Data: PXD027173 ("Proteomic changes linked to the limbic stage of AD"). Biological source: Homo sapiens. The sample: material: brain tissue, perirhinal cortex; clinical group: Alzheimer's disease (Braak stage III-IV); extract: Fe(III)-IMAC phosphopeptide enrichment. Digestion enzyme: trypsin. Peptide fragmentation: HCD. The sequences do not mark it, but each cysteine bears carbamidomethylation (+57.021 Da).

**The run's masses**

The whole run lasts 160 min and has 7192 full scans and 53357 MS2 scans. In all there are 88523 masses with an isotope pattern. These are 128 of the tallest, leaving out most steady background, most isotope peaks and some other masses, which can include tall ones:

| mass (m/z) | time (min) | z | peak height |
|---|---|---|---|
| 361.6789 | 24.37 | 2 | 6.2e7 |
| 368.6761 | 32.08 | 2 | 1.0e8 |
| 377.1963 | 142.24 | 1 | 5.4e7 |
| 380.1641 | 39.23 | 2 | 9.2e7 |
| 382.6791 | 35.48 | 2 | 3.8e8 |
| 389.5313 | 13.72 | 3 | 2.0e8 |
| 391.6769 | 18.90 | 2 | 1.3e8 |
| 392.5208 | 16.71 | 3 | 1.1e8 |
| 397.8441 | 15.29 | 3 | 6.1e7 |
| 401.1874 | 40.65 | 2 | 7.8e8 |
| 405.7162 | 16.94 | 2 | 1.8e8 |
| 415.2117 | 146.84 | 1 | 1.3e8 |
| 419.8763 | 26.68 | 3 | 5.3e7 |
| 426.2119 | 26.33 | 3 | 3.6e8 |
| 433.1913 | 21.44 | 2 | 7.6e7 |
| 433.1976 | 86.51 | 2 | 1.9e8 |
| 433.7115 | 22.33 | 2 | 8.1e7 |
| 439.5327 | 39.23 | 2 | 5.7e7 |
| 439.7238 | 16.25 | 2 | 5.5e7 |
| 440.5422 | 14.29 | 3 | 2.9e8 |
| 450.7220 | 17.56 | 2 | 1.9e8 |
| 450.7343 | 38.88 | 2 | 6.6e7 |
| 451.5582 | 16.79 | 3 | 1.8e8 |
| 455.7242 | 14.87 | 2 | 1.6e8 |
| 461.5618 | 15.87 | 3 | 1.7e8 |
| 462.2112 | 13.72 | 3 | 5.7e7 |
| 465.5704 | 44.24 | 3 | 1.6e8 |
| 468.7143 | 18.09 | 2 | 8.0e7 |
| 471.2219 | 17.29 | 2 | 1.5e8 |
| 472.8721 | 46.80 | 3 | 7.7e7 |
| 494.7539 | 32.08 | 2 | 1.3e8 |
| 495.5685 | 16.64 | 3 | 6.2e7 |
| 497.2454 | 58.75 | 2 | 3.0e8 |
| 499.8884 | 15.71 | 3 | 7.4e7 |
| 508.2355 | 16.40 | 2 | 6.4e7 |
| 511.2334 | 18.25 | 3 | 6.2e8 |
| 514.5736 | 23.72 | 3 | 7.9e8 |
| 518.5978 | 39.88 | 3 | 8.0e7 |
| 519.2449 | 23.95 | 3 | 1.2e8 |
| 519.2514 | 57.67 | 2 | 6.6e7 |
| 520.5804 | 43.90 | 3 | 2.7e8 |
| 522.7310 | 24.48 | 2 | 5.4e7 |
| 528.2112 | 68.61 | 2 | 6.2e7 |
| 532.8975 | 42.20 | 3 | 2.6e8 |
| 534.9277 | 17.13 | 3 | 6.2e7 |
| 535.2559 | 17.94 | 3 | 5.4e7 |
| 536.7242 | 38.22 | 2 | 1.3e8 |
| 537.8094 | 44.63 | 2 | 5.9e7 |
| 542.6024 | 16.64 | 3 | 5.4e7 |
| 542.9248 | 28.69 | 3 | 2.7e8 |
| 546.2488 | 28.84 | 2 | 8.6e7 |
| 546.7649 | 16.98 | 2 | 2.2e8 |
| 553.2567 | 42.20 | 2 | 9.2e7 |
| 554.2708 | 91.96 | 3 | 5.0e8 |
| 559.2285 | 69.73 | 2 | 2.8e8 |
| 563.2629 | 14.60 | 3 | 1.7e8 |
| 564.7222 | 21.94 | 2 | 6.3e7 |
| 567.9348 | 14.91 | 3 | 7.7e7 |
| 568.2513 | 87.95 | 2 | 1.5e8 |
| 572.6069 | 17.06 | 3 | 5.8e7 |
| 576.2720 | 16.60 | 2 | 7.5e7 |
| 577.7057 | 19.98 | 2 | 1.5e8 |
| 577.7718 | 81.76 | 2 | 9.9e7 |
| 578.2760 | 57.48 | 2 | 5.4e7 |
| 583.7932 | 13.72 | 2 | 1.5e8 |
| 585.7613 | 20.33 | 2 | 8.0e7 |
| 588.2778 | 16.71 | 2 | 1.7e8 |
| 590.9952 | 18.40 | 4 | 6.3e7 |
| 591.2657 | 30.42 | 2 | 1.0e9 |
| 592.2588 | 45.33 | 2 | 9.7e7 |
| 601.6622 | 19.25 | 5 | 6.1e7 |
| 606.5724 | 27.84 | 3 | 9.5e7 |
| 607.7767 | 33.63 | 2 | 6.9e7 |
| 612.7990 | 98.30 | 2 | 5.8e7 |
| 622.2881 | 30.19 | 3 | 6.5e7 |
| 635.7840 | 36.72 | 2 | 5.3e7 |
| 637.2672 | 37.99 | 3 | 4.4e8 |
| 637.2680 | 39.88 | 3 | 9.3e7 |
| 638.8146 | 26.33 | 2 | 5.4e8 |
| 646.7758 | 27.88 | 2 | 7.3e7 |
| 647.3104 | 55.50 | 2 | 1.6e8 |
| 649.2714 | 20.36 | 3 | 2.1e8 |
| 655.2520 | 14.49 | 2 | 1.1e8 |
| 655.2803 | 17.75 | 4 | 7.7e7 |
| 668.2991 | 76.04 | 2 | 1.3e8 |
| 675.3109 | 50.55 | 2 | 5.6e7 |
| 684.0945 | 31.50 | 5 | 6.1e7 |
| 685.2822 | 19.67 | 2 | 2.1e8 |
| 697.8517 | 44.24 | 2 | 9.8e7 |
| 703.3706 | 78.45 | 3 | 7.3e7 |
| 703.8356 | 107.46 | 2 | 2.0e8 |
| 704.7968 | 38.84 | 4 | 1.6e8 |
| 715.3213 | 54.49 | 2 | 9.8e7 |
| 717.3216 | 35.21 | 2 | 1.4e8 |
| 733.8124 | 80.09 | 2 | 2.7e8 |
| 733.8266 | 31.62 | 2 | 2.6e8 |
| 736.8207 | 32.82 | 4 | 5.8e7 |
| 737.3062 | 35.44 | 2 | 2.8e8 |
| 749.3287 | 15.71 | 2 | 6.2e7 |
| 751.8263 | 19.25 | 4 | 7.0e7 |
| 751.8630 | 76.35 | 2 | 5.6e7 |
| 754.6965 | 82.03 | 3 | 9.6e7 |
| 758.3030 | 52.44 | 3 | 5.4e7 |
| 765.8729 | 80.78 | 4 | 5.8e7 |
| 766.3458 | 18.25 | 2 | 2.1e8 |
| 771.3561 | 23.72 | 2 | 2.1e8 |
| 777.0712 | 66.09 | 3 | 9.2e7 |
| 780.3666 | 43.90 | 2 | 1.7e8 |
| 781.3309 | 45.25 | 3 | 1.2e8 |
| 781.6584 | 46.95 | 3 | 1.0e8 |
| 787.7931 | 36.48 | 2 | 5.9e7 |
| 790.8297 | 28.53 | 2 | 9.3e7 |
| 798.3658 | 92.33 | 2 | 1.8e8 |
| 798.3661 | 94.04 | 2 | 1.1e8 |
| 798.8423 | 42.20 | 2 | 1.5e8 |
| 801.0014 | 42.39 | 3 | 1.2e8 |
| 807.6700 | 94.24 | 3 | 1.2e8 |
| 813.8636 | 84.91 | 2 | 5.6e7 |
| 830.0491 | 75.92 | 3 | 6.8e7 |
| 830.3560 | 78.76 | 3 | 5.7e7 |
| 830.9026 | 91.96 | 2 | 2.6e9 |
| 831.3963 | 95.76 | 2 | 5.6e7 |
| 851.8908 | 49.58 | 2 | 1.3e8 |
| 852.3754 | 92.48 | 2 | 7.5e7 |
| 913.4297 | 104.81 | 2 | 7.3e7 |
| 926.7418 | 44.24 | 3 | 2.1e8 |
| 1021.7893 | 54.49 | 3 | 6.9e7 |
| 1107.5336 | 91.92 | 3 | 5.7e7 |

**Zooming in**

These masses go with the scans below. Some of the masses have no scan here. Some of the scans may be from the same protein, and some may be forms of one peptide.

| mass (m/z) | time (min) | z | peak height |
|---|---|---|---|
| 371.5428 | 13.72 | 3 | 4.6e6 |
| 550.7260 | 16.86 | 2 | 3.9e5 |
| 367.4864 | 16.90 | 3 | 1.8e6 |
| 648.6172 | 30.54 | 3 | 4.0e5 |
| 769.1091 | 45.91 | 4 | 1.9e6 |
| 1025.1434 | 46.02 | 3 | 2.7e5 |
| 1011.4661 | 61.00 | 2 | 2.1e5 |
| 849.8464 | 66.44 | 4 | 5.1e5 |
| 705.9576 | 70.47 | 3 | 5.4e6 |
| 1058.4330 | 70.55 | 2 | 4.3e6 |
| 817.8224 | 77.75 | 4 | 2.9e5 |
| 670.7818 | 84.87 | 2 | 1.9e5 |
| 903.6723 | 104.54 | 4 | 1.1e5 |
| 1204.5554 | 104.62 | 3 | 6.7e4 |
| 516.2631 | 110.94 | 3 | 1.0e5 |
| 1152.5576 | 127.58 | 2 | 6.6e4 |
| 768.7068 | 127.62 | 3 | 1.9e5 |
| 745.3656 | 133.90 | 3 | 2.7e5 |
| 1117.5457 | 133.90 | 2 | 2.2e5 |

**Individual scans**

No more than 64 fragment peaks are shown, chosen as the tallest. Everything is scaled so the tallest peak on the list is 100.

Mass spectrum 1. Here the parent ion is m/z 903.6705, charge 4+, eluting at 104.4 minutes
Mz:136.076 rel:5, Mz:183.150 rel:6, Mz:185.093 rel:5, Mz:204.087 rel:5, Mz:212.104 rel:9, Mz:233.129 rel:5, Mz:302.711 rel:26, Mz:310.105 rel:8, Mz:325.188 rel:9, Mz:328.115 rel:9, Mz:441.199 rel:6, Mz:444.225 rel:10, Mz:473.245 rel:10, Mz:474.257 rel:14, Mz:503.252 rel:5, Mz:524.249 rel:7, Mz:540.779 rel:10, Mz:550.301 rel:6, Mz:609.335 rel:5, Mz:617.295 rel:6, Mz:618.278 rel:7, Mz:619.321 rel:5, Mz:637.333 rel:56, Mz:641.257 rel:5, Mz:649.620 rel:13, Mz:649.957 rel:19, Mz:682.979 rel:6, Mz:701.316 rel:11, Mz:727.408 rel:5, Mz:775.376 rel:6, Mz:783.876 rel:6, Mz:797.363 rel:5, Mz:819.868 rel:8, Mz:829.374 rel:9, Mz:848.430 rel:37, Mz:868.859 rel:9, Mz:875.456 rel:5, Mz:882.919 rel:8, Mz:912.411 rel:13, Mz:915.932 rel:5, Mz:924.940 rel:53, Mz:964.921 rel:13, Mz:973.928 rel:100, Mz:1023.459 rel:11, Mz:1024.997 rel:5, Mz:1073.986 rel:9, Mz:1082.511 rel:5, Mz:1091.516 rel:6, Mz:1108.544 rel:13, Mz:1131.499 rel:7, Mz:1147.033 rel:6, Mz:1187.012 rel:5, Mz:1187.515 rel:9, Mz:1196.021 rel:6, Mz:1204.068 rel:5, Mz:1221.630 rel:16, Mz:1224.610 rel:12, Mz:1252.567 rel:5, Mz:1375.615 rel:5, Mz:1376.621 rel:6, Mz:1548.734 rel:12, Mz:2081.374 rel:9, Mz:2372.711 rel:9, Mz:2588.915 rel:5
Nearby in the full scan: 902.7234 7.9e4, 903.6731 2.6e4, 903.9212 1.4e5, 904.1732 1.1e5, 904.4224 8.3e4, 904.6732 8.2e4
Assignments: y4+ at 474.257, y5+ at 641.257, y15++ at 868.859, y17++ at 973.928, y17+++ at 649.620, y18++ at 1023.459, y19++ at 1073.986, y20++ at 1131.499, y21++ at 1196.021, y22++ at 1252.567, b2+ at 185.093, b5+ at 524.249, b6+ at 637.333, b8+ at 848.430, b10+ at 1108.544, b11+ at 1221.630, y15-H3PO4++ at 819.868, y17-H3PO4++ at 924.940, y17-H2O++ at 964.921, y19-H3PO4++ at 1024.997, y20-H3PO4++ at 1082.511, y21-H3PO4++ at 1147.033, y21-H2O++ at 1187.012, y21-NH3++ at 1187.515, b6-H2O+ at 619.321, b10-NH3+ at 1091.516, b14-H2O+ at 1548.734, a6+ at 609.335, int PN at 212.104, int NIP at 325.188, int PYLE at 503.252, int PPQNI at 550.301, int PYLED at 618.278, Y immonium at 136.076, y17+++ isotope at 649.957
Candidates, best first:
  SPPQNIPNPYLEDTVPINVCGGHSQQQS[Phospho]PTEK: 85%
From: Junctional cadherin 5-associated protein (JCAD, Q9P266)

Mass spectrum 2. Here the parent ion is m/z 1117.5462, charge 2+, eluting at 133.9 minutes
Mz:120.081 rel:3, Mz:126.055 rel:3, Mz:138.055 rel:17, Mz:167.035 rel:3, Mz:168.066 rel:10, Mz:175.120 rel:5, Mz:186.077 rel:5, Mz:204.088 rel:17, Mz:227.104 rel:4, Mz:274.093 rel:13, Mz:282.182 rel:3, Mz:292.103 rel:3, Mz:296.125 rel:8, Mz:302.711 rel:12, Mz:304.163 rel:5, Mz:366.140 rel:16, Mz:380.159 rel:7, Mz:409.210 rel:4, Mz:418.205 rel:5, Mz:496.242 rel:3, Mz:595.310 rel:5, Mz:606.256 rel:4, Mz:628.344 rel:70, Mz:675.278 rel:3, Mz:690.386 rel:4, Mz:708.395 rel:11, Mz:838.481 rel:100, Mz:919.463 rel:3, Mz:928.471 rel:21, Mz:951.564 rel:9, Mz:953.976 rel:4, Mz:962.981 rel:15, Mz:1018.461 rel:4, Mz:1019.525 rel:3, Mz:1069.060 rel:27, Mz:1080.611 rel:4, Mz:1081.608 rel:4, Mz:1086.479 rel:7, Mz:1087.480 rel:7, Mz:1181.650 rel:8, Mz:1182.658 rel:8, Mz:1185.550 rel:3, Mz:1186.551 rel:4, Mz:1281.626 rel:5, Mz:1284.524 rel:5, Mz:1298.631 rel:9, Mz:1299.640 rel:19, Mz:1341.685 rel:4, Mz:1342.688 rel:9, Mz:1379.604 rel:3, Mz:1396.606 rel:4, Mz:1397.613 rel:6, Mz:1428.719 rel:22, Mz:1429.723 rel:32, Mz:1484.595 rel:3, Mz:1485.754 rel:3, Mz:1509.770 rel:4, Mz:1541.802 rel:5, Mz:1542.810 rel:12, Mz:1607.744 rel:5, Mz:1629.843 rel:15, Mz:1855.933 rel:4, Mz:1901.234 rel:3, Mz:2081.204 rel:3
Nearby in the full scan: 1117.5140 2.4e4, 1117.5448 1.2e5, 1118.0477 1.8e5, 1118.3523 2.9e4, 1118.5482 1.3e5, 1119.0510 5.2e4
Assignments: y1+ at 175.120, y2+ at 304.163, y3+ at 418.205, y5+ at 628.344, y7+ at 838.481, y8+ at 951.564, y9+ at 1080.611, y10+ at 1181.650, y11+ at 1341.685, y12+ at 1428.719, y13+ at 1541.802, b3+ at 380.159, b5+ at 606.256, b12+ at 1396.606, y16-NH3++ at 919.463, b3-H3PO4+ at 282.182, b6-H3PO4+ at 595.310, b6-H2O+ at 675.278, b7-H3PO4+ at 708.395, b11-H3PO4+ at 1185.550, b12-H3PO4+ at 1298.631, int PE at 227.104, y9+ isotope at 1081.608, y10+ isotope at 1182.658, b11-H3PO4+ isotope at 1186.551, b12+ isotope at 1397.613, y12+ isotope at 1429.723
Candidates, best first:
  VLS[Phospho]PESLSCTEIPIPLNER: 99%
From: Junctional cadherin 5-associated protein (JCAD, Q9P266)

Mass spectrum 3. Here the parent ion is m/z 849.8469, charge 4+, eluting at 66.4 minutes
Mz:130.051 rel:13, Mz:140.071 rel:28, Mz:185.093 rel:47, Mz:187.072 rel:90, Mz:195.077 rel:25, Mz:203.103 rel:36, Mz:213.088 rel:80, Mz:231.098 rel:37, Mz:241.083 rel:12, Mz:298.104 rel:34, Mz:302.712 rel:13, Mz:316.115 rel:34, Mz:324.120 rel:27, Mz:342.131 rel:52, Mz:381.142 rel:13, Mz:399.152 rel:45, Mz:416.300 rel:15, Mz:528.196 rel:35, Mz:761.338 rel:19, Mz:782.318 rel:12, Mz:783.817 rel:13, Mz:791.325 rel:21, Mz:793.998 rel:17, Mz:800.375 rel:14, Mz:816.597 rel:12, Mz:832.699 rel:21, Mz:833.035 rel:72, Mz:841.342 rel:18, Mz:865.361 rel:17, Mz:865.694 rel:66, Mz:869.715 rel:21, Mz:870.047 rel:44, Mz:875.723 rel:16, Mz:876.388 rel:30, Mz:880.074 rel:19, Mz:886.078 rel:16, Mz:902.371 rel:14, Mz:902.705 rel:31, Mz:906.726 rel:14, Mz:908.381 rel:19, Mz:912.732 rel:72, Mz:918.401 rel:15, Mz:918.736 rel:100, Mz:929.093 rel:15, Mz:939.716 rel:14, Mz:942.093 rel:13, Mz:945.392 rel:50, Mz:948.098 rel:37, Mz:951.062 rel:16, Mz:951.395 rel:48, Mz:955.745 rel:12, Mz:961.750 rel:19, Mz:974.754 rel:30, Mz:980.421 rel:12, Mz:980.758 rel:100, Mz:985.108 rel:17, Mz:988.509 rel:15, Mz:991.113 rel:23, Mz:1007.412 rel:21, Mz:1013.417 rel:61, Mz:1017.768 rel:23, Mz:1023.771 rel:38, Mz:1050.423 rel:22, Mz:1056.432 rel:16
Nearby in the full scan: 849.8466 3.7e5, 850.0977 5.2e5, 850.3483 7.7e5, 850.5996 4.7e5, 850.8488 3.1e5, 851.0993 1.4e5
Assignments: y3+ at 416.300, y21+++ at 865.361, y23+++ at 951.062, b2+ at 231.098, y9-H3PO4+ at 988.509, b2-H2O+ at 213.088, b3-H2O+ at 342.131, b4-H2O+ at 399.152, b5-H2O+ at 528.196, b18-H3PO4++ at 1050.423, a2+ at 203.103, y23+++ isotope at 951.395
Candidates, best first:
  ETEGEEQSQYMHVGS[Phospho]CQHLS[Phospho]SSAEELRK: 10%
  ETEGEEQS[Phospho]QYMHVGSCQHLS[Phospho]SSAEELRK: 10%
  ETEGEEQSQYMHVGS[Phospho]CQHLSS[Phospho]SAEELRK: 5%
  ETEGEEQS[Phospho]QYMHVGSCQHLSS[Phospho]SAEELRK: 5%
Positional isomers that this scan does not fully resolve.
From: Potassium voltage-gated channel subfamily A member 3 (KCNA3, P22001), if the peptide is right

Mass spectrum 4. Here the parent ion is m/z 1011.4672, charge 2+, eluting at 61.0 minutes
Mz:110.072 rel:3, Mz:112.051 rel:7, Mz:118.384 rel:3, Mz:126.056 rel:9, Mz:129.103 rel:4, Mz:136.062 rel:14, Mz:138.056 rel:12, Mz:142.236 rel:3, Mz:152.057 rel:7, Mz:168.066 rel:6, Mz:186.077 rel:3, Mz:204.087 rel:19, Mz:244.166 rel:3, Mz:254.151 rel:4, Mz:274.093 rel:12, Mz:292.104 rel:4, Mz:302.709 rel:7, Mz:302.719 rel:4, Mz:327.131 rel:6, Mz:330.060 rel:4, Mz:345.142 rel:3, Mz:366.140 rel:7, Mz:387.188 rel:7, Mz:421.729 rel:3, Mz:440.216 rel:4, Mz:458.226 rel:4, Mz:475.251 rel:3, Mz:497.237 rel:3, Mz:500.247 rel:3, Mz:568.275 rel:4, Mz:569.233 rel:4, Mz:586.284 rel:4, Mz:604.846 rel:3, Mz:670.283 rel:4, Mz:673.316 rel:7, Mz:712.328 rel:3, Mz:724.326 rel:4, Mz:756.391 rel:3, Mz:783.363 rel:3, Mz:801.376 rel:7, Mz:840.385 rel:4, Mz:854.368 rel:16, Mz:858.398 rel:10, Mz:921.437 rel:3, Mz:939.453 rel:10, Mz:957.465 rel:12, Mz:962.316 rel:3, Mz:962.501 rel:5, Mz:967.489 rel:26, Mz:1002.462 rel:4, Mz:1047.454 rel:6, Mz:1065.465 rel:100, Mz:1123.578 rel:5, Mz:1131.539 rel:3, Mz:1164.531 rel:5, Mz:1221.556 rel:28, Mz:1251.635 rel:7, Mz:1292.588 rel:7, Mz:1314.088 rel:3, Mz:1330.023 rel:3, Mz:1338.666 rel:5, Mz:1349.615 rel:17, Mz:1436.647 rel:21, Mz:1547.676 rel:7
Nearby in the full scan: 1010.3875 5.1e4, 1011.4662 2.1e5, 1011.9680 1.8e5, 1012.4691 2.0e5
Assignments: y2+ at 244.166, y5+ at 569.233, y6+ at 670.283, y8+ at 854.368, y10+ at 1065.465, y11+ at 1164.531, y12+ at 1221.556, y13+ at 1292.588, y14+ at 1349.615, y15+ at 1436.647, b4+ at 387.188, b5+ at 458.226, b6+ at 586.284, b7+ at 673.316, b9+ at 801.376, b10+ at 858.398, b11+ at 957.465, y1-H2O+ at 129.103, y8-H3PO4+ at 756.391, y10-H3PO4+ at 967.489, y10-H2O+ at 1047.454, y12-H3PO4+ at 1123.578, y14-H3PO4+ at 1251.635, y15-H3PO4+ at 1338.666, y16-NH3+ at 1547.676, b3-H2O+ at 254.151, b5-H2O+ at 440.216, b6-H2O+ at 568.275, b8-H2O+ at 712.328, b9-H2O+ at 783.363, b10-H2O+ at 840.385, b11-H2O+ at 939.453, p-H2O++ at 1002.462, int PNPST at 497.237
Candidates, best first:
  ASIDAQSGAGVPNPSTSAS[Phospho]PK: 75%
  ASIDAQSGAGVPNPSTS[Phospho]ASPK: 20%
Positional isomers that this scan does not fully resolve.
From: NAD-dependent protein deacetylase sirtuin-2 (SIRT2, Q8IXJ6)

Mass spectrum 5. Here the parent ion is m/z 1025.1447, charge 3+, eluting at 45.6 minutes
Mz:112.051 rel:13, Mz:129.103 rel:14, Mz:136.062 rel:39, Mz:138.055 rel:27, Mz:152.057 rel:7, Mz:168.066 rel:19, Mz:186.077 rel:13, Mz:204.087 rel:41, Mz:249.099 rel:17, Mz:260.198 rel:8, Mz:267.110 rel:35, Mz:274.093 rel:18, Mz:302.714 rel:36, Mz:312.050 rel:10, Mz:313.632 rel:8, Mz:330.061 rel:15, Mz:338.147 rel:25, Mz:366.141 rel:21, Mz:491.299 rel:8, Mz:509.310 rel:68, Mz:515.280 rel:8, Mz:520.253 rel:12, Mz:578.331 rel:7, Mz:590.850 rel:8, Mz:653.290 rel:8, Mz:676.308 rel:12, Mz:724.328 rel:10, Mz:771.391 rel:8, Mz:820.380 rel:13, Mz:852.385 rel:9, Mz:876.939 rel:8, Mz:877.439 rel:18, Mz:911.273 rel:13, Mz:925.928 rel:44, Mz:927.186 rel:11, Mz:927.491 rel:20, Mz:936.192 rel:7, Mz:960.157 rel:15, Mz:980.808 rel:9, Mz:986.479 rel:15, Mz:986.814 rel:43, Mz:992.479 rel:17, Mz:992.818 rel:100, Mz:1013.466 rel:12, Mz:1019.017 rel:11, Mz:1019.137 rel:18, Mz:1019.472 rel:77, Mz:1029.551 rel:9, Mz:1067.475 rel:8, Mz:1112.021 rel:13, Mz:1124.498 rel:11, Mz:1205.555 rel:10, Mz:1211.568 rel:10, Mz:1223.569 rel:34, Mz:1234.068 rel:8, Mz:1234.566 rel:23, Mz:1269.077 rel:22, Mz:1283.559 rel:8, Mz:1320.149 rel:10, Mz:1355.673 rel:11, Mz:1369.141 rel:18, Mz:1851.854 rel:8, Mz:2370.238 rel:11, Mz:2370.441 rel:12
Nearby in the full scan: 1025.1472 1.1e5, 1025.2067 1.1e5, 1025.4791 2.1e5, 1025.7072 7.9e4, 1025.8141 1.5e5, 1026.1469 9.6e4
Assignments: y5+ at 509.310, y6+ at 676.308, y9+ at 1029.551, y9++ at 515.280, y15++ at 820.380, y17++ at 925.928, b2+ at 267.110, b3+ at 338.147, b6+ at 653.290, b7+ at 724.328, b8+ at 852.385, b11+ at 1067.475, b12+ at 1124.498, b13+ at 1223.569, y1-H2O+ at 129.103, y6-H3PO4+ at 578.331, y15-H3PO4++ at 771.391, y17-H3PO4++ at 876.939, y21-H3PO4++ at 1019.017, b2-H2O+ at 249.099, b4-H2O++ at 204.087, b5-H2O+ at 520.253, b13-H2O+ at 1205.555, b25-H3PO4++ at 1234.068, p-H3PO4+++ at 992.479, p-H2O+++ at 1019.137, p-NH3+++ at 1019.472, y17-H3PO4++ isotope at 877.439
Candidates, best first:
  EHASIDAQSGAGVPNPSTSAS[Phospho]PKKS[Phospho]PPPAK: 55%
  EHASIDAQSGAGVPNPSTS[Phospho]ASPKKS[Phospho]PPPAK: 15%
  EHASIDAQSGAGVPNPS[Phospho]TSASPKKS[Phospho]PPPAK: 10%
  EHASIDAQSGAGVPNPST[Phospho]SASPKKS[Phospho]PPPAK: 5%
Positional isomers that this scan does not fully resolve.
From: NAD-dependent protein deacetylase sirtuin-2 (SIRT2, Q8IXJ6)

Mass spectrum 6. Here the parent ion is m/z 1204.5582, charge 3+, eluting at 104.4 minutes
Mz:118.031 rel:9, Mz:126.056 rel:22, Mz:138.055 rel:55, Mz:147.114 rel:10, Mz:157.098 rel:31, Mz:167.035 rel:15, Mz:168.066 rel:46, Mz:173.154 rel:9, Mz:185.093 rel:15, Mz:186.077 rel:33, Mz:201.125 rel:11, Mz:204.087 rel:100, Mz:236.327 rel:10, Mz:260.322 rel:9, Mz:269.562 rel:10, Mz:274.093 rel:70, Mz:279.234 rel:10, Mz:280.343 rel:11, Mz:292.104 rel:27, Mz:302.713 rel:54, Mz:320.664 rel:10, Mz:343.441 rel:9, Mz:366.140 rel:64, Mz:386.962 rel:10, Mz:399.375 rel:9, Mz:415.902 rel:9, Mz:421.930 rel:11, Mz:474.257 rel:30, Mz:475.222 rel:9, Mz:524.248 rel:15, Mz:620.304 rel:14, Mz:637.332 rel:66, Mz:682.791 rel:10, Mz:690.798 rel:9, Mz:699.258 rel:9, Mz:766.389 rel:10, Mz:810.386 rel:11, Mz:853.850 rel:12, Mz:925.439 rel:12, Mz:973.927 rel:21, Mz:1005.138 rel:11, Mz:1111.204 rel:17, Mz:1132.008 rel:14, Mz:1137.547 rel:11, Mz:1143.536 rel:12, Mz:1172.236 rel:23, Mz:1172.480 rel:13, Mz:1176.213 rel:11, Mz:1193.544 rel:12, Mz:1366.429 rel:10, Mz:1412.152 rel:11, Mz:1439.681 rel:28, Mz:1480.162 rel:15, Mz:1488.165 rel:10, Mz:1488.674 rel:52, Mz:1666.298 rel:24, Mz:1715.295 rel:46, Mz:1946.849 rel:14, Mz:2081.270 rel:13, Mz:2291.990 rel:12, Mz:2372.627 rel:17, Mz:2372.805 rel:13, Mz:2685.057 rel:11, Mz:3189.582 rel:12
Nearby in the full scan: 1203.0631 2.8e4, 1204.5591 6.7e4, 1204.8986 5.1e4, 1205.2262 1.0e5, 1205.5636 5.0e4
The same neutral mass as scan 1, at another charge and at about the same time. The peaks in common include that scan's b2+, b5+, b6+, y4+ and y17++.
Assignments: y1+ at 147.114, y4+ at 474.257, y17+ at 1946.849, y17++ at 973.927, y26++ at 1488.165, b2+ at 185.093, b5+ at 524.248, b6+ at 637.332, b6-NH3+ at 620.304, a2+ at 157.098
Candidates, best first:
  SPPQNIPNPYLEDTVPINVCGGHSQQQS[Phospho]PTEK: 60%
From: Junctional cadherin 5-associated protein (JCAD, Q9P266), if the peptide is right

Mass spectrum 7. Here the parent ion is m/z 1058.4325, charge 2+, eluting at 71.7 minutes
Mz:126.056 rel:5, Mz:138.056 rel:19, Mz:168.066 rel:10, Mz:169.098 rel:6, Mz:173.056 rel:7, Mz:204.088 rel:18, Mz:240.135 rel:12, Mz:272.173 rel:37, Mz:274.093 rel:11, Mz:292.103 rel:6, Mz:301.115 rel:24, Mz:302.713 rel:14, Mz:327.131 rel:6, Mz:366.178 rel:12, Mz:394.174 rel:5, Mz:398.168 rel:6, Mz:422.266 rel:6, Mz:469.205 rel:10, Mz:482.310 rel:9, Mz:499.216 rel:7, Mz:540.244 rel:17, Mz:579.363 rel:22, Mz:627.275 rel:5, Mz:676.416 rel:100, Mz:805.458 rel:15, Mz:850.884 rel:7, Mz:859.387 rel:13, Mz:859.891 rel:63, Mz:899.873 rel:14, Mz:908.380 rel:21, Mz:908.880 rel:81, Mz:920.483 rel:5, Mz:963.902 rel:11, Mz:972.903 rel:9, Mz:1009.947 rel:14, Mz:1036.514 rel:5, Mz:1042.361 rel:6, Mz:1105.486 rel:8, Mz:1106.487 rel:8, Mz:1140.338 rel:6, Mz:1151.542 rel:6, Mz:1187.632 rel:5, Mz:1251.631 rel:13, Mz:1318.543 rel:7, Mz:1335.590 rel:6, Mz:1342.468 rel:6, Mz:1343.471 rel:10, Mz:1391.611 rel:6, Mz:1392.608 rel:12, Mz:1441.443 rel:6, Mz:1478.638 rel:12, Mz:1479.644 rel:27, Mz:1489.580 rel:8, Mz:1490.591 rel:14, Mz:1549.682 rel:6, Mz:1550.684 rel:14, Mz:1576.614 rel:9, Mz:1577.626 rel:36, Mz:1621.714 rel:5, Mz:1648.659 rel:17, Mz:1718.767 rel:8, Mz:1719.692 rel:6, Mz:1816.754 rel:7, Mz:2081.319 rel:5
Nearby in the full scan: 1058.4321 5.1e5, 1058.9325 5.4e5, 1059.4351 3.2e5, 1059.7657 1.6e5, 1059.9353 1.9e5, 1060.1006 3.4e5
Assignments: y2+ at 272.173, y4+ at 482.310, y5+ at 579.363, y6+ at 676.416, y7+ at 805.458, y8+ at 920.483, y13+ at 1489.580, y14+ at 1576.614, y17++ at 908.380, b2+ at 173.056, b3+ at 301.115, b4+ at 398.168, b5+ at 469.205, b6+ at 540.244, b7+ at 627.275, y13-H3PO4+ at 1391.611, y14-H3PO4+ at 1478.638, y15-H3PO4+ at 1549.682, y17-H3PO4++ at 859.387, y18-NH3++ at 963.902, b14-H3PO4+ at 1342.468, int PAA at 240.135, int PAASGD at 499.216
Candidates, best first:
  GDQPAASGDS[Phospho]DDDEPPPLPR: 99%
From: Membrane-associated progesterone receptor component 1 (PGRMC1, O00264)

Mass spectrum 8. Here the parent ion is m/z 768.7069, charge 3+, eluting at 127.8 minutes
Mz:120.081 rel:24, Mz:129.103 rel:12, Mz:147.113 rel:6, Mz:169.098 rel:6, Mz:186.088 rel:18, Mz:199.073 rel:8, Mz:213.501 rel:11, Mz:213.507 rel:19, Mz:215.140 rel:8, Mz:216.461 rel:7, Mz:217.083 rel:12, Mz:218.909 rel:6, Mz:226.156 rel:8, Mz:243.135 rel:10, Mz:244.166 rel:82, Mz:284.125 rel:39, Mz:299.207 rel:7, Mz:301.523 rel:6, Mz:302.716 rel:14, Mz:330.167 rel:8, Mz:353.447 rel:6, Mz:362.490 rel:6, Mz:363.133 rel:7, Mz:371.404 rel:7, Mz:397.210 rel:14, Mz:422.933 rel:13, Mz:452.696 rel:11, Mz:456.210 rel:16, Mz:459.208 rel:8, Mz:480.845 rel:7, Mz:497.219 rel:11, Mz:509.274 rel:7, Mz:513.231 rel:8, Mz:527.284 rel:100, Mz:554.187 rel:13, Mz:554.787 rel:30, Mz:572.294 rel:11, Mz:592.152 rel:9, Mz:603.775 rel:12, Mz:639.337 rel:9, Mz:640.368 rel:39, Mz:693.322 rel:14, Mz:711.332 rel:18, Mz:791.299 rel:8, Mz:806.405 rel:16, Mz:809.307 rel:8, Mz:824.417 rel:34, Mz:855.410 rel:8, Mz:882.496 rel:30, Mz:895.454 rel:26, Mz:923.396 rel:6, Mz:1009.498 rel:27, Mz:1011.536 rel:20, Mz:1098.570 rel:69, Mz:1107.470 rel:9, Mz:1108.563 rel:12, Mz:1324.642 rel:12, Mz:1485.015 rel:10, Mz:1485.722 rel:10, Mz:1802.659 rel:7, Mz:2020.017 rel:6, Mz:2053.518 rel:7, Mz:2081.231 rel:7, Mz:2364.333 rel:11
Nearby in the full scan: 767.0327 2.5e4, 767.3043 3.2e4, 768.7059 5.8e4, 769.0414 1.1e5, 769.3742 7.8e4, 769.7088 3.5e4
Assignments: y1+ at 147.113, y2+ at 244.166, y5+ at 527.284, y6+ at 640.368, y8+ at 882.496, y9+ at 1011.536, y10+ at 1098.570, b5+ at 554.187, b8+ at 809.307, b11+ at 1107.470, y1-H2O+ at 129.103, y2-H2O+ at 226.156, y5-H2O+ at 509.274, b5-H3PO4+ at 456.210, b6-H3PO4+ at 513.231, b8-H3PO4+ at 711.332, b8-H2O+ at 791.299, b9-H3PO4+ at 824.417, b10-H3PO4+ at 895.454, b11-H3PO4+ at 1009.498, b12-H3PO4+ at 1108.563, b14-H3PO4+ at 1324.642, int PA at 169.098, int AN at 186.088, int SE-H2O at 199.073, int TL at 215.140, int SE at 217.083, int EL at 243.135, int EGP at 284.125, int SEL at 330.167, int LPAD at 397.210, int SELE at 459.208
Candidates, best first:
  LS[Phospho]SGEGPTLANVSELELPADPK: 55%
  LSS[Phospho]GEGPTLANVSELELPADPK: 45%
Positional isomers that this scan does not fully resolve.
From: Fibroblast growth factor receptor 3 (FGFR3, P22607)

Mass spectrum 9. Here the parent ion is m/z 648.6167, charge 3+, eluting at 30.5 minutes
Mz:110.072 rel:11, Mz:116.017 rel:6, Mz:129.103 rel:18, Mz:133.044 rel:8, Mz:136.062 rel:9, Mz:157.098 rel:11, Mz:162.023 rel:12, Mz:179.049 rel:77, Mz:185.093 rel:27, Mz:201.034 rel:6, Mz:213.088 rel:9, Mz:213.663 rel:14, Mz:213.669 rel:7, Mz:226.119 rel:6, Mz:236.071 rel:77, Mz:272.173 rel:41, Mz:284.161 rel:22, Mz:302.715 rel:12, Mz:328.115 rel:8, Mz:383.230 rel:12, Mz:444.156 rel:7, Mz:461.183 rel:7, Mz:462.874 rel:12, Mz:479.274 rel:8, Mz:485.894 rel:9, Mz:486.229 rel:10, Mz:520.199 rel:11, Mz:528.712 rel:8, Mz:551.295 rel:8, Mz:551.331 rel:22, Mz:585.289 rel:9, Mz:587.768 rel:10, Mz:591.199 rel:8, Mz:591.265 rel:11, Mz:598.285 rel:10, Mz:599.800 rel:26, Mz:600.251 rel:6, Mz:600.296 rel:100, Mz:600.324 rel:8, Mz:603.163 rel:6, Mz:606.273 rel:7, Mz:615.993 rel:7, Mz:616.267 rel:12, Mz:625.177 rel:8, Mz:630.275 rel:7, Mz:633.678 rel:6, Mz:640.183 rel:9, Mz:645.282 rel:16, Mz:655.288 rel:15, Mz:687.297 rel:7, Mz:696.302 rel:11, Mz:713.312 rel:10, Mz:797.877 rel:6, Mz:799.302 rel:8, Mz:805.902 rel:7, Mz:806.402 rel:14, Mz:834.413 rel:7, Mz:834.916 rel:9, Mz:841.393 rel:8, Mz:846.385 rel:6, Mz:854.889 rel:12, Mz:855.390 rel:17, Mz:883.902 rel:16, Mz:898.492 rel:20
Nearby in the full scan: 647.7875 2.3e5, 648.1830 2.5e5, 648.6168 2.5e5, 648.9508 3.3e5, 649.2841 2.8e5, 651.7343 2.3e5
Assignments: no ion series assigned
Candidates, best first: unidentified

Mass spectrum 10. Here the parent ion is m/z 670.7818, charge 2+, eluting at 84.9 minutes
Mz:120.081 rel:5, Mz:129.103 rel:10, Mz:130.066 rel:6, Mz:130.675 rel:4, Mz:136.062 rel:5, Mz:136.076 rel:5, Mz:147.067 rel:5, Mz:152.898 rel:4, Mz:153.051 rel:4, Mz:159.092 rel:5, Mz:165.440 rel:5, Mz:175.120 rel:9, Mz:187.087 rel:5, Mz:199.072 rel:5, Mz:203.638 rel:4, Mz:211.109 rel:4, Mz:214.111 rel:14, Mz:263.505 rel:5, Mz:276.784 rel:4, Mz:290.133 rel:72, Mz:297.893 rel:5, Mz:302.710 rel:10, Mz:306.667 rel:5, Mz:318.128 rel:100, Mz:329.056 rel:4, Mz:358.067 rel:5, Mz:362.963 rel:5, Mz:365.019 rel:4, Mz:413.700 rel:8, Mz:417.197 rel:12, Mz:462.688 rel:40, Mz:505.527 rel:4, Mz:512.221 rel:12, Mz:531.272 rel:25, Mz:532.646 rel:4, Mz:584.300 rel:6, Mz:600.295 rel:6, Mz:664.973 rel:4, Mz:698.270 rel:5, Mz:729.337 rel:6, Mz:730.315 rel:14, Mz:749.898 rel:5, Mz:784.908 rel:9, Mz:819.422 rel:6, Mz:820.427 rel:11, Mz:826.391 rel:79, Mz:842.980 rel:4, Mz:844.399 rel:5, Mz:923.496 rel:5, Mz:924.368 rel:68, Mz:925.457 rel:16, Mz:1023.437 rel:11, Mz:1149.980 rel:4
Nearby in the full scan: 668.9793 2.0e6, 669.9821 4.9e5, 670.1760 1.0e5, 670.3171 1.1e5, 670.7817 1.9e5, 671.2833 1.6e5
Assignments: y1+ at 175.120, y4+ at 531.272, y5+ at 698.270, y7+ at 924.368, y7++ at 462.688, y8+ at 1023.437, y8++ at 512.221, b2+ at 318.128, b3+ at 417.197, y5-H3PO4+ at 600.295, y6-H3PO4+ at 729.337, y7-H3PO4+ at 826.391, y7-H3PO4++ at 413.700, y8-H3PO4+ at 925.457, a2+ at 290.133, W immonium at 159.092
Candidates, best first:
  MWVPES[Phospho]PVCR: 99%
From: Junctional cadherin 5-associated protein (JCAD, Q9P266)

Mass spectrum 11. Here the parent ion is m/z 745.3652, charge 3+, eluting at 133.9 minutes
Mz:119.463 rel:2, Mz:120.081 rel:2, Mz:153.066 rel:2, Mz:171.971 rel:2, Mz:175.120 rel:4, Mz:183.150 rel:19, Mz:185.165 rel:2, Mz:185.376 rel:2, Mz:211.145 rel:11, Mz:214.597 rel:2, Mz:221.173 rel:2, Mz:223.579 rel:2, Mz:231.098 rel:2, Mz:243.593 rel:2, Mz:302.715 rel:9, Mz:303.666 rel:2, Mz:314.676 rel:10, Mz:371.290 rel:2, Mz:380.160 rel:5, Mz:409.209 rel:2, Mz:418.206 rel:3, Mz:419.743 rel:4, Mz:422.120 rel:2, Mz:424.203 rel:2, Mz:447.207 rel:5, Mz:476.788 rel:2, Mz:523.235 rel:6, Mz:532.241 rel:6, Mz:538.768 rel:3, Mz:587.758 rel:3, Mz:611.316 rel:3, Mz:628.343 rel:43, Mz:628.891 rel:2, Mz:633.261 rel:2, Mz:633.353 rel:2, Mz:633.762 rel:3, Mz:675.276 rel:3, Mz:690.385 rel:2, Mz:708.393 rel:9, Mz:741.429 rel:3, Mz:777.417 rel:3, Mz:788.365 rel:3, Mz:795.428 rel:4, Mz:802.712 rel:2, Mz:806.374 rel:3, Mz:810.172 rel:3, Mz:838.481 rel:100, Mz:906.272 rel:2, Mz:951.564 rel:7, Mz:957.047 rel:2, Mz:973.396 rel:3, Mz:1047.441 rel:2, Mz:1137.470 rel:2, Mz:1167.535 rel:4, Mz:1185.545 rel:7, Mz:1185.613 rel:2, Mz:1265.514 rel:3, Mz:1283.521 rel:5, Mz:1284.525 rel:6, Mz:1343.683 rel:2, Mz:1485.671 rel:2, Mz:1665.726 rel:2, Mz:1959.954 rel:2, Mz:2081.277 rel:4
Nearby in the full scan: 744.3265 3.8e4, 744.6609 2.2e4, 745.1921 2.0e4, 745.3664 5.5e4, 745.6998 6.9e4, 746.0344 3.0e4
The same neutral mass as scan 2, at another charge and at about the same time. Shared peaks include scan 2's b3+, y1+, y3+, y5+, y7+ and y8+.
Assignments: y1+ at 175.120, y3+ at 418.206, y5+ at 628.343, y5++ at 314.676, y6+ at 741.429, y7+ at 838.481, y7++ at 419.743, y8+ at 951.564, b3+ at 380.160, b7+ at 806.374, b11+ at 1283.521, y5-NH3+ at 611.316, b6-H2O+ at 675.276, b7-H3PO4+ at 708.393, b7-H2O+ at 788.365, b8-H3PO4+ at 795.428, b11-H3PO4+ at 1185.545, b11-H2O+ at 1265.514, a2+ at 185.165, int IP-CO at 183.150, int IP at 211.145, int TE at 231.098, b11+ isotope at 1284.525
Candidates, best first:
  VLS[Phospho]PESLSCTEIPIPLNER: 98%
From: Junctional cadherin 5-associated protein (JCAD, Q9P266)

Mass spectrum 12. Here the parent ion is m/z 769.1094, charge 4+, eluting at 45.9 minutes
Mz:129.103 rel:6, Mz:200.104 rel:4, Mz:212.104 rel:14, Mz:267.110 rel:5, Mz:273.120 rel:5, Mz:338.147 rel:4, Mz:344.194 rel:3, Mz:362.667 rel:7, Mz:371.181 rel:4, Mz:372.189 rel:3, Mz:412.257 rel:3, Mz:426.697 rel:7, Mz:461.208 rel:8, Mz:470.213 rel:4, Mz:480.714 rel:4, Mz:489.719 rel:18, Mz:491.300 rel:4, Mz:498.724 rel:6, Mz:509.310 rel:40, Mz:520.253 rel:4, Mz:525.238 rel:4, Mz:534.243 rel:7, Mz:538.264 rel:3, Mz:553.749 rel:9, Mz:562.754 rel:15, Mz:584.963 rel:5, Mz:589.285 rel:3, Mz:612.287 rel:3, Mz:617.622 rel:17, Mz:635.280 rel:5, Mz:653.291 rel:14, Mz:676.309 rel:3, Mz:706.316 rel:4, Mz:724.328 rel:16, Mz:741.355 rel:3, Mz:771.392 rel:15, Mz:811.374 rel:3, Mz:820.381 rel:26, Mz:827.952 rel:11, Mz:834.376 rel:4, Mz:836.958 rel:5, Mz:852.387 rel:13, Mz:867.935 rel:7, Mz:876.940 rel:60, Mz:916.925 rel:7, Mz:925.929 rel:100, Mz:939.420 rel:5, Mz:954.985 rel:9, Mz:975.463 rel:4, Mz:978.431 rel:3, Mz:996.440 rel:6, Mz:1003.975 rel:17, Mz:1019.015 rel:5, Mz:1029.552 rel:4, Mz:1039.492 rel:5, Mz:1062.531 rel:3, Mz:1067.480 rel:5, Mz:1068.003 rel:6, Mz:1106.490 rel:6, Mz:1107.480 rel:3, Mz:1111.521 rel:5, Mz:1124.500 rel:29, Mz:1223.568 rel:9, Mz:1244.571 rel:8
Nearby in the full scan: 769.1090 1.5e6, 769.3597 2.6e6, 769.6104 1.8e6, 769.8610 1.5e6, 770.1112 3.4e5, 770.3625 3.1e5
Assignments: y4+ at 412.257, y5+ at 509.310, y6+ at 676.309, y9+ at 1029.552, y15++ at 820.381, y17++ at 925.929, y17+++ at 617.622, y18++ at 975.463, y19++ at 1003.975, y20++ at 1039.492, y21++ at 1068.003, y22++ at 1111.521, y22+++ at 741.355, b2+ at 267.110, b3+ at 338.147, b5+ at 538.264, b6+ at 653.291, b7+ at 724.328, b7++ at 362.667, b8+ at 852.387, b8++ at 426.697, b9+ at 939.420, b9++ at 470.213, b10+ at 996.440, b10++ at 498.724, b11+ at 1067.480, b11++ at 534.243, b12+ at 1124.500, b12++ at 562.754, b13+ at 1223.568, b13++ at 612.287, y1-H2O+ at 129.103, y15-H3PO4++ at 771.392, y15-H2O++ at 811.374, y17-H3PO4++ at 876.940, y17-H2O++ at 916.925, y19-H3PO4++ at 954.985, y21-H3PO4++ at 1019.015, y22-H3PO4++ at 1062.531, b5-H2O+ at 520.253, b6-H2O+ at 635.280, b7-H2O+ at 706.316, b8-H2O+ at 834.376, b9-H2O++ at 461.208, b10-H2O+ at 978.431, b10-H2O++ at 489.719, b11-H2O++ at 525.238, b12-H2O+ at 1106.490, b12-NH3+ at 1107.480, b12-H2O++ at 553.749, int AQ at 200.104, int PN at 212.104, int QSG at 273.120
Candidates, best first:
  EHASIDAQSGAGVPNPSTSAS[Phospho]PKKS[Phospho]PPPAK: 55%
  EHASIDAQSGAGVPNPSTS[Phospho]ASPKKS[Phospho]PPPAK: 15%
  EHASIDAQSGAGVPNPS[Phospho]TSASPKKS[Phospho]PPPAK: 15%
  EHASIDAQSGAGVPNPST[Phospho]SASPKKS[Phospho]PPPAK: 5%
Positional isomers that this scan does not fully resolve.
From: NAD-dependent protein deacetylase sirtuin-2 (SIRT2, Q8IXJ6)

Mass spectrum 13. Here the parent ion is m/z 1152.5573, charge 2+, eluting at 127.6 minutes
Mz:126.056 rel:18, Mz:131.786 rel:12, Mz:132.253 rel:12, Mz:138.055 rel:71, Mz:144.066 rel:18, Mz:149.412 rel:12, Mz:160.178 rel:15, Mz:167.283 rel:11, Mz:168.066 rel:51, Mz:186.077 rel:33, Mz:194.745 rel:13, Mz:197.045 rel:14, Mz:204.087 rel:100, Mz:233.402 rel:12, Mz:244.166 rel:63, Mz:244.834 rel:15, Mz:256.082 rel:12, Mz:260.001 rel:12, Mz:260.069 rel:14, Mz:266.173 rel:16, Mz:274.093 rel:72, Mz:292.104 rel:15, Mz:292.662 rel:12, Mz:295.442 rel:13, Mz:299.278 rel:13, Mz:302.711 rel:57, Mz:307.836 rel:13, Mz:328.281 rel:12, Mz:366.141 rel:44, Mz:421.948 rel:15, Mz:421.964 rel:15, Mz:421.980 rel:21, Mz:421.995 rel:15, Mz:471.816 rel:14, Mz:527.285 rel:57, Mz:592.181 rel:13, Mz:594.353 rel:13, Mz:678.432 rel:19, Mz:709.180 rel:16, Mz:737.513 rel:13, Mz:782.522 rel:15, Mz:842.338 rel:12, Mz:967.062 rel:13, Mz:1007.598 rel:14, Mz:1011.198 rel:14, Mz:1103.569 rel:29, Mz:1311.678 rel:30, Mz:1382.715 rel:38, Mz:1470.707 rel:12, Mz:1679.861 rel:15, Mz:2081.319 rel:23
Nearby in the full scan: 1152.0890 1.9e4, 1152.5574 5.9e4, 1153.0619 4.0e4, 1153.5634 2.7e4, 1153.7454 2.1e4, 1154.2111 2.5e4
Assignments: y2+ at 244.166, y5+ at 527.285, y12+ at 1311.678, y13+ at 1382.715, b17-H3PO4+ at 1679.861, p-H3PO4++ at 1103.569
Candidates, best first:
  LS[Phospho]SGEGPTLANVSELELPADPK: 25%
  LSS[Phospho]GEGPTLANVSELELPADPK: 20%
  LSSGEGPT[Phospho]LANVSELELPADPK: 15%
Positional isomers that this scan does not fully resolve.
From: Fibroblast growth factor receptor 3 (FGFR3, P22607), if the peptide is right

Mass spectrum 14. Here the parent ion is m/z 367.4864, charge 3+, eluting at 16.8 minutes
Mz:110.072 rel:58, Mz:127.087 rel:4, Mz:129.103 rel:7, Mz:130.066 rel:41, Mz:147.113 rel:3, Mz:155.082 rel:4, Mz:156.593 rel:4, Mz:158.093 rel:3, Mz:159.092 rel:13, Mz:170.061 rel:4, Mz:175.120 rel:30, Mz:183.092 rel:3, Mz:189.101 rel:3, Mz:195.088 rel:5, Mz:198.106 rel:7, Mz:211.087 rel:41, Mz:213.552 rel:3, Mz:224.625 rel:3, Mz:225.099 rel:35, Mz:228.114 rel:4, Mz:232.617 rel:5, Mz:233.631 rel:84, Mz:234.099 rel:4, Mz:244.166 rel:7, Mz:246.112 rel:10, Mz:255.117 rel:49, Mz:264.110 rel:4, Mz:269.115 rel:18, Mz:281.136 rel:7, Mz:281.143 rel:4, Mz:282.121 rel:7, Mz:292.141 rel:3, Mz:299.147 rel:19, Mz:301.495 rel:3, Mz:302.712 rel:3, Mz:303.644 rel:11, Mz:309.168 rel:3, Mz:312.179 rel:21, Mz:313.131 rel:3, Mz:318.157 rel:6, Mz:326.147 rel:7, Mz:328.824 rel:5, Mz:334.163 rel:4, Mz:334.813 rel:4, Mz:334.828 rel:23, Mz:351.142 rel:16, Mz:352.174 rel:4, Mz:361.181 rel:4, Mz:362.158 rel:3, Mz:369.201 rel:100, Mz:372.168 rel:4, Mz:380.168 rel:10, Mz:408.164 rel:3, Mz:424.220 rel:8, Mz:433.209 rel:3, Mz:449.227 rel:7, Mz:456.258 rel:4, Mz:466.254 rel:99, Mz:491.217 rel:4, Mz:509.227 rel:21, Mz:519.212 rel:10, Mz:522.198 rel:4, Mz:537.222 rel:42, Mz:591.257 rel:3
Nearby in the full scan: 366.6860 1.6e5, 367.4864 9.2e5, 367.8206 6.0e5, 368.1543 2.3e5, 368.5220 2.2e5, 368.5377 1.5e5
Assignments: y1+ at 175.120, y2+ at 312.179, y2++ at 156.593, y3+ at 369.201, y4+ at 466.254, y4++ at 233.631, b2+ at 225.099, b3+ at 282.121, y1-NH3+ at 158.093, y3-NH3+ at 352.174, y4-NH3+ at 449.227, y5-NH3++ at 318.157, y6-H3PO4++ at 361.181, y8-H3PO4++ at 433.209, b3-H2O+ at 264.110, b4-H3PO4+ at 351.142, b5-H3PO4+ at 537.222, b5-H3PO4++ at 269.115, p-H3PO4+++ at 334.828, int PG-CO at 127.087, int PG at 155.082, int GH at 195.088, int PGH at 292.141, H immonium at 110.072, W immonium at 159.092
Candidates, best first:
  HSGS[Phospho]WPGHR: 99%
From: Junctional cadherin 5-associated protein (JCAD, Q9P266)

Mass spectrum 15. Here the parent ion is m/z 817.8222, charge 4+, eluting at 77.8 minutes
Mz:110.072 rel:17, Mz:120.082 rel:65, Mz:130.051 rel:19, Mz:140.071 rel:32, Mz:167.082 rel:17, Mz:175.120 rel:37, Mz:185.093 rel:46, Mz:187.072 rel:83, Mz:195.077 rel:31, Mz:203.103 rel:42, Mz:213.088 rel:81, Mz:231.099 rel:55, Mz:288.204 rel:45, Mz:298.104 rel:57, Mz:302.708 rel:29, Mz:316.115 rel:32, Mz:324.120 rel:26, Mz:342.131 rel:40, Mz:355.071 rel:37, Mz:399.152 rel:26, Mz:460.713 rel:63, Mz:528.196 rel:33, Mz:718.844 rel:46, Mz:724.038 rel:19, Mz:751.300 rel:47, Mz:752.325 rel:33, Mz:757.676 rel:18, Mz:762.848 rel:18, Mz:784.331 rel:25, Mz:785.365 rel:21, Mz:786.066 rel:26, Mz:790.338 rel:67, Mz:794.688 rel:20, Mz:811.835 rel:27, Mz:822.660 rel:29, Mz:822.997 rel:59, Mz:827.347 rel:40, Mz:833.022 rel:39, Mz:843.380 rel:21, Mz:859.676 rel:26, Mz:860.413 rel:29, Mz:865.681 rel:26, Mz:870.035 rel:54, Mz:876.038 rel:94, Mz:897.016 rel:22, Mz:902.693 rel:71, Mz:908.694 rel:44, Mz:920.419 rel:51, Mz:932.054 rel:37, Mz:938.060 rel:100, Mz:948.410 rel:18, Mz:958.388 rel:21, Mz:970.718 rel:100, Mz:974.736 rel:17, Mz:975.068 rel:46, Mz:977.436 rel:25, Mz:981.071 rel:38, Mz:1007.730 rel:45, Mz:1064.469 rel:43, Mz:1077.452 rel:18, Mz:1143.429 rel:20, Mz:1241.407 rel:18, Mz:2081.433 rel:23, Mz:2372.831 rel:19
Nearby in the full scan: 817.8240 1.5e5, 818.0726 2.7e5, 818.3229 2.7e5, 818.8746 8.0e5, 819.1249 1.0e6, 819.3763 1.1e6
Assignments: y1+ at 175.120, y2+ at 288.204, y6+ at 784.331, y8+ at 958.388, y20+++ at 822.660, b2+ at 231.099, y8-H3PO4+ at 860.413, y14-H3PO4++ at 811.835, b2-H2O+ at 213.088, b3-H2O+ at 342.131, b4-H2O+ at 399.152, b5-H2O+ at 528.196, a2+ at 203.103, int EGE-H2O at 298.104, int EGE at 316.115, H immonium at 110.072, y20+++ isotope at 822.997
Candidates, best first:
  ETEGEEQSQYMHVGS[Phospho]CQHLSSS[Phospho]AEELR: 60%
  ETEGEEQSQYMHVGS[Phospho]CQHLS[Phospho]SSAEELR: 15%
  ETEGEEQSQYMHVGS[Phospho]CQHLSS[Phospho]SAEELR: 5%
  ETEGEEQS[Phospho]QYMHVGSCQHLSSS[Phospho]AEELR: 5%
Positional isomers that this scan does not fully resolve.
From: Potassium voltage-gated channel subfamily A member 3 (KCNA3, P22001)

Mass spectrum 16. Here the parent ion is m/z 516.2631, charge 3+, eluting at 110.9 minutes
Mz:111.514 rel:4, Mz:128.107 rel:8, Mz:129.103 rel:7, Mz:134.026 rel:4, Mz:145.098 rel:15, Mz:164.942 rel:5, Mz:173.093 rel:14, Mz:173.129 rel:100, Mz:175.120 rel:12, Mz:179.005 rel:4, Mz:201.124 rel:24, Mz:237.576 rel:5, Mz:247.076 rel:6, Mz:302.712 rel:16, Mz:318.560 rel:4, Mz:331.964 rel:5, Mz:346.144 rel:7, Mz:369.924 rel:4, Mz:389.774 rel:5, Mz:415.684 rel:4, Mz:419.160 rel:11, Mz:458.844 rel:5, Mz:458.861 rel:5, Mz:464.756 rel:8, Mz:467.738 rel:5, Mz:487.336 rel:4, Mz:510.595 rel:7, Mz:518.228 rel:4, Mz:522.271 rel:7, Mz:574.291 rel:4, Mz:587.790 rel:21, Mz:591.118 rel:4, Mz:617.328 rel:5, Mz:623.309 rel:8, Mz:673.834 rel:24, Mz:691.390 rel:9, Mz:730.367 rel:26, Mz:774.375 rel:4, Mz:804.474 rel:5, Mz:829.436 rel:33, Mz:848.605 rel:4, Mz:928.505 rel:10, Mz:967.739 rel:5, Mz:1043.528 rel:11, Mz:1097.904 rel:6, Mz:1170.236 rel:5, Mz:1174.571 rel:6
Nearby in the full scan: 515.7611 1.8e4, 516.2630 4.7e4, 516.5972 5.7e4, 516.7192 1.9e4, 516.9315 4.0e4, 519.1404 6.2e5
Assignments: y1+ at 175.120, y4+ at 487.336, y5+ at 730.367, y6+ at 829.436, y7+ at 928.505, y7++ at 464.756, y8+ at 1043.528, y8++ at 522.271, y9+ at 1174.571, y9++ at 587.790, y10++ at 623.309, y11++ at 673.834, b2+ at 201.124, a2+ at 173.129, int TA-CO at 145.098, int TA at 173.093, int MD at 247.076, int MDV at 346.144, int TAMD at 419.160
Candidates, best first:
  TVTAMDVVY[Phospho]ALKR: 99%
From: Histone H4 (H4C1, P62805)

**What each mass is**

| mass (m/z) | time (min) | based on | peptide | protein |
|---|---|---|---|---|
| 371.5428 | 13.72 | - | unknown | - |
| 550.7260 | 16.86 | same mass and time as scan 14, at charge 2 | HSGS[Phospho]WPGHR | JCAD |
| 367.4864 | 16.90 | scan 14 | HSGS[Phospho]WPGHR | JCAD |
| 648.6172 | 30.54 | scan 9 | unknown | - |
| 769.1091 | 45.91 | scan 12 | EHASIDAQSGAGVPNPSTSAS[Phospho]PKKS[Phospho]PPPAK (site uncertain) | SIRT2 |
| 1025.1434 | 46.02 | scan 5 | EHASIDAQSGAGVPNPSTSAS[Phospho]PKKS[Phospho]PPPAK (site uncertain) | SIRT2 |
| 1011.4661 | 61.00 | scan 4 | ASIDAQSGAGVPNPSTSAS[Phospho]PK (site uncertain) | SIRT2 |
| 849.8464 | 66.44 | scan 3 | ETEGEEQSQYMHVGS[Phospho]CQHLS[Phospho]SSAEELRK (only a guess) | KCNA3, if the peptide is right |
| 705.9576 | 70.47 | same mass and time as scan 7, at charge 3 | GDQPAASGDS[Phospho]DDDEPPPLPR | PGRMC1 |
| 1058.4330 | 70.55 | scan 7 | GDQPAASGDS[Phospho]DDDEPPPLPR | PGRMC1 |
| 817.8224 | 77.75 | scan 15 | ETEGEEQSQYMHVGS[Phospho]CQHLSSS[Phospho]AEELR (site uncertain) | KCNA3 |
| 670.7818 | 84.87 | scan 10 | MWVPES[Phospho]PVCR | JCAD |
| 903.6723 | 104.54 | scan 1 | SPPQNIPNPYLEDTVPINVCGGHSQQQS[Phospho]PTEK | JCAD |
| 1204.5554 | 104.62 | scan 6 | SPPQNIPNPYLEDTVPINVCGGHSQQQS[Phospho]PTEK (uncertain) | JCAD, if the peptide is right |
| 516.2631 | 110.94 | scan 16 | TVTAMDVVY[Phospho]ALKR | H4C1 |
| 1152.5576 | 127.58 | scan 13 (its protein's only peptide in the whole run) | LS[Phospho]SGEGPTLANVSELELPADPK (only a guess) | FGFR3, if the peptide is right (rests on one peptide) |
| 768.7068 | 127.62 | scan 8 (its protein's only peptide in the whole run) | LS[Phospho]SGEGPTLANVSELELPADPK (site uncertain) | FGFR3 (rests on one peptide) |
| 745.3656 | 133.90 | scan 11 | VLS[Phospho]PESLSCTEIPIPLNER | JCAD |
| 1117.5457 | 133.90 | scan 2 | VLS[Phospho]PESLSCTEIPIPLNER | JCAD |

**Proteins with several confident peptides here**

- Scans 1, 2, 10, 11 and 14: 4 peptides of Junctional cadherin 5-associated protein (JCAD, Q9P266). These scans cover residues 235-253, 348-379, 677-685 and 896-905 of its 1359 residues. Scan 6 may belong here too.
- Scans 4, 5 and 12: 2 peptides of NAD-dependent protein deacetylase sirtuin-2 (SIRT2, Q8IXJ6). These scans cover residues 348-377 of its 389 residues.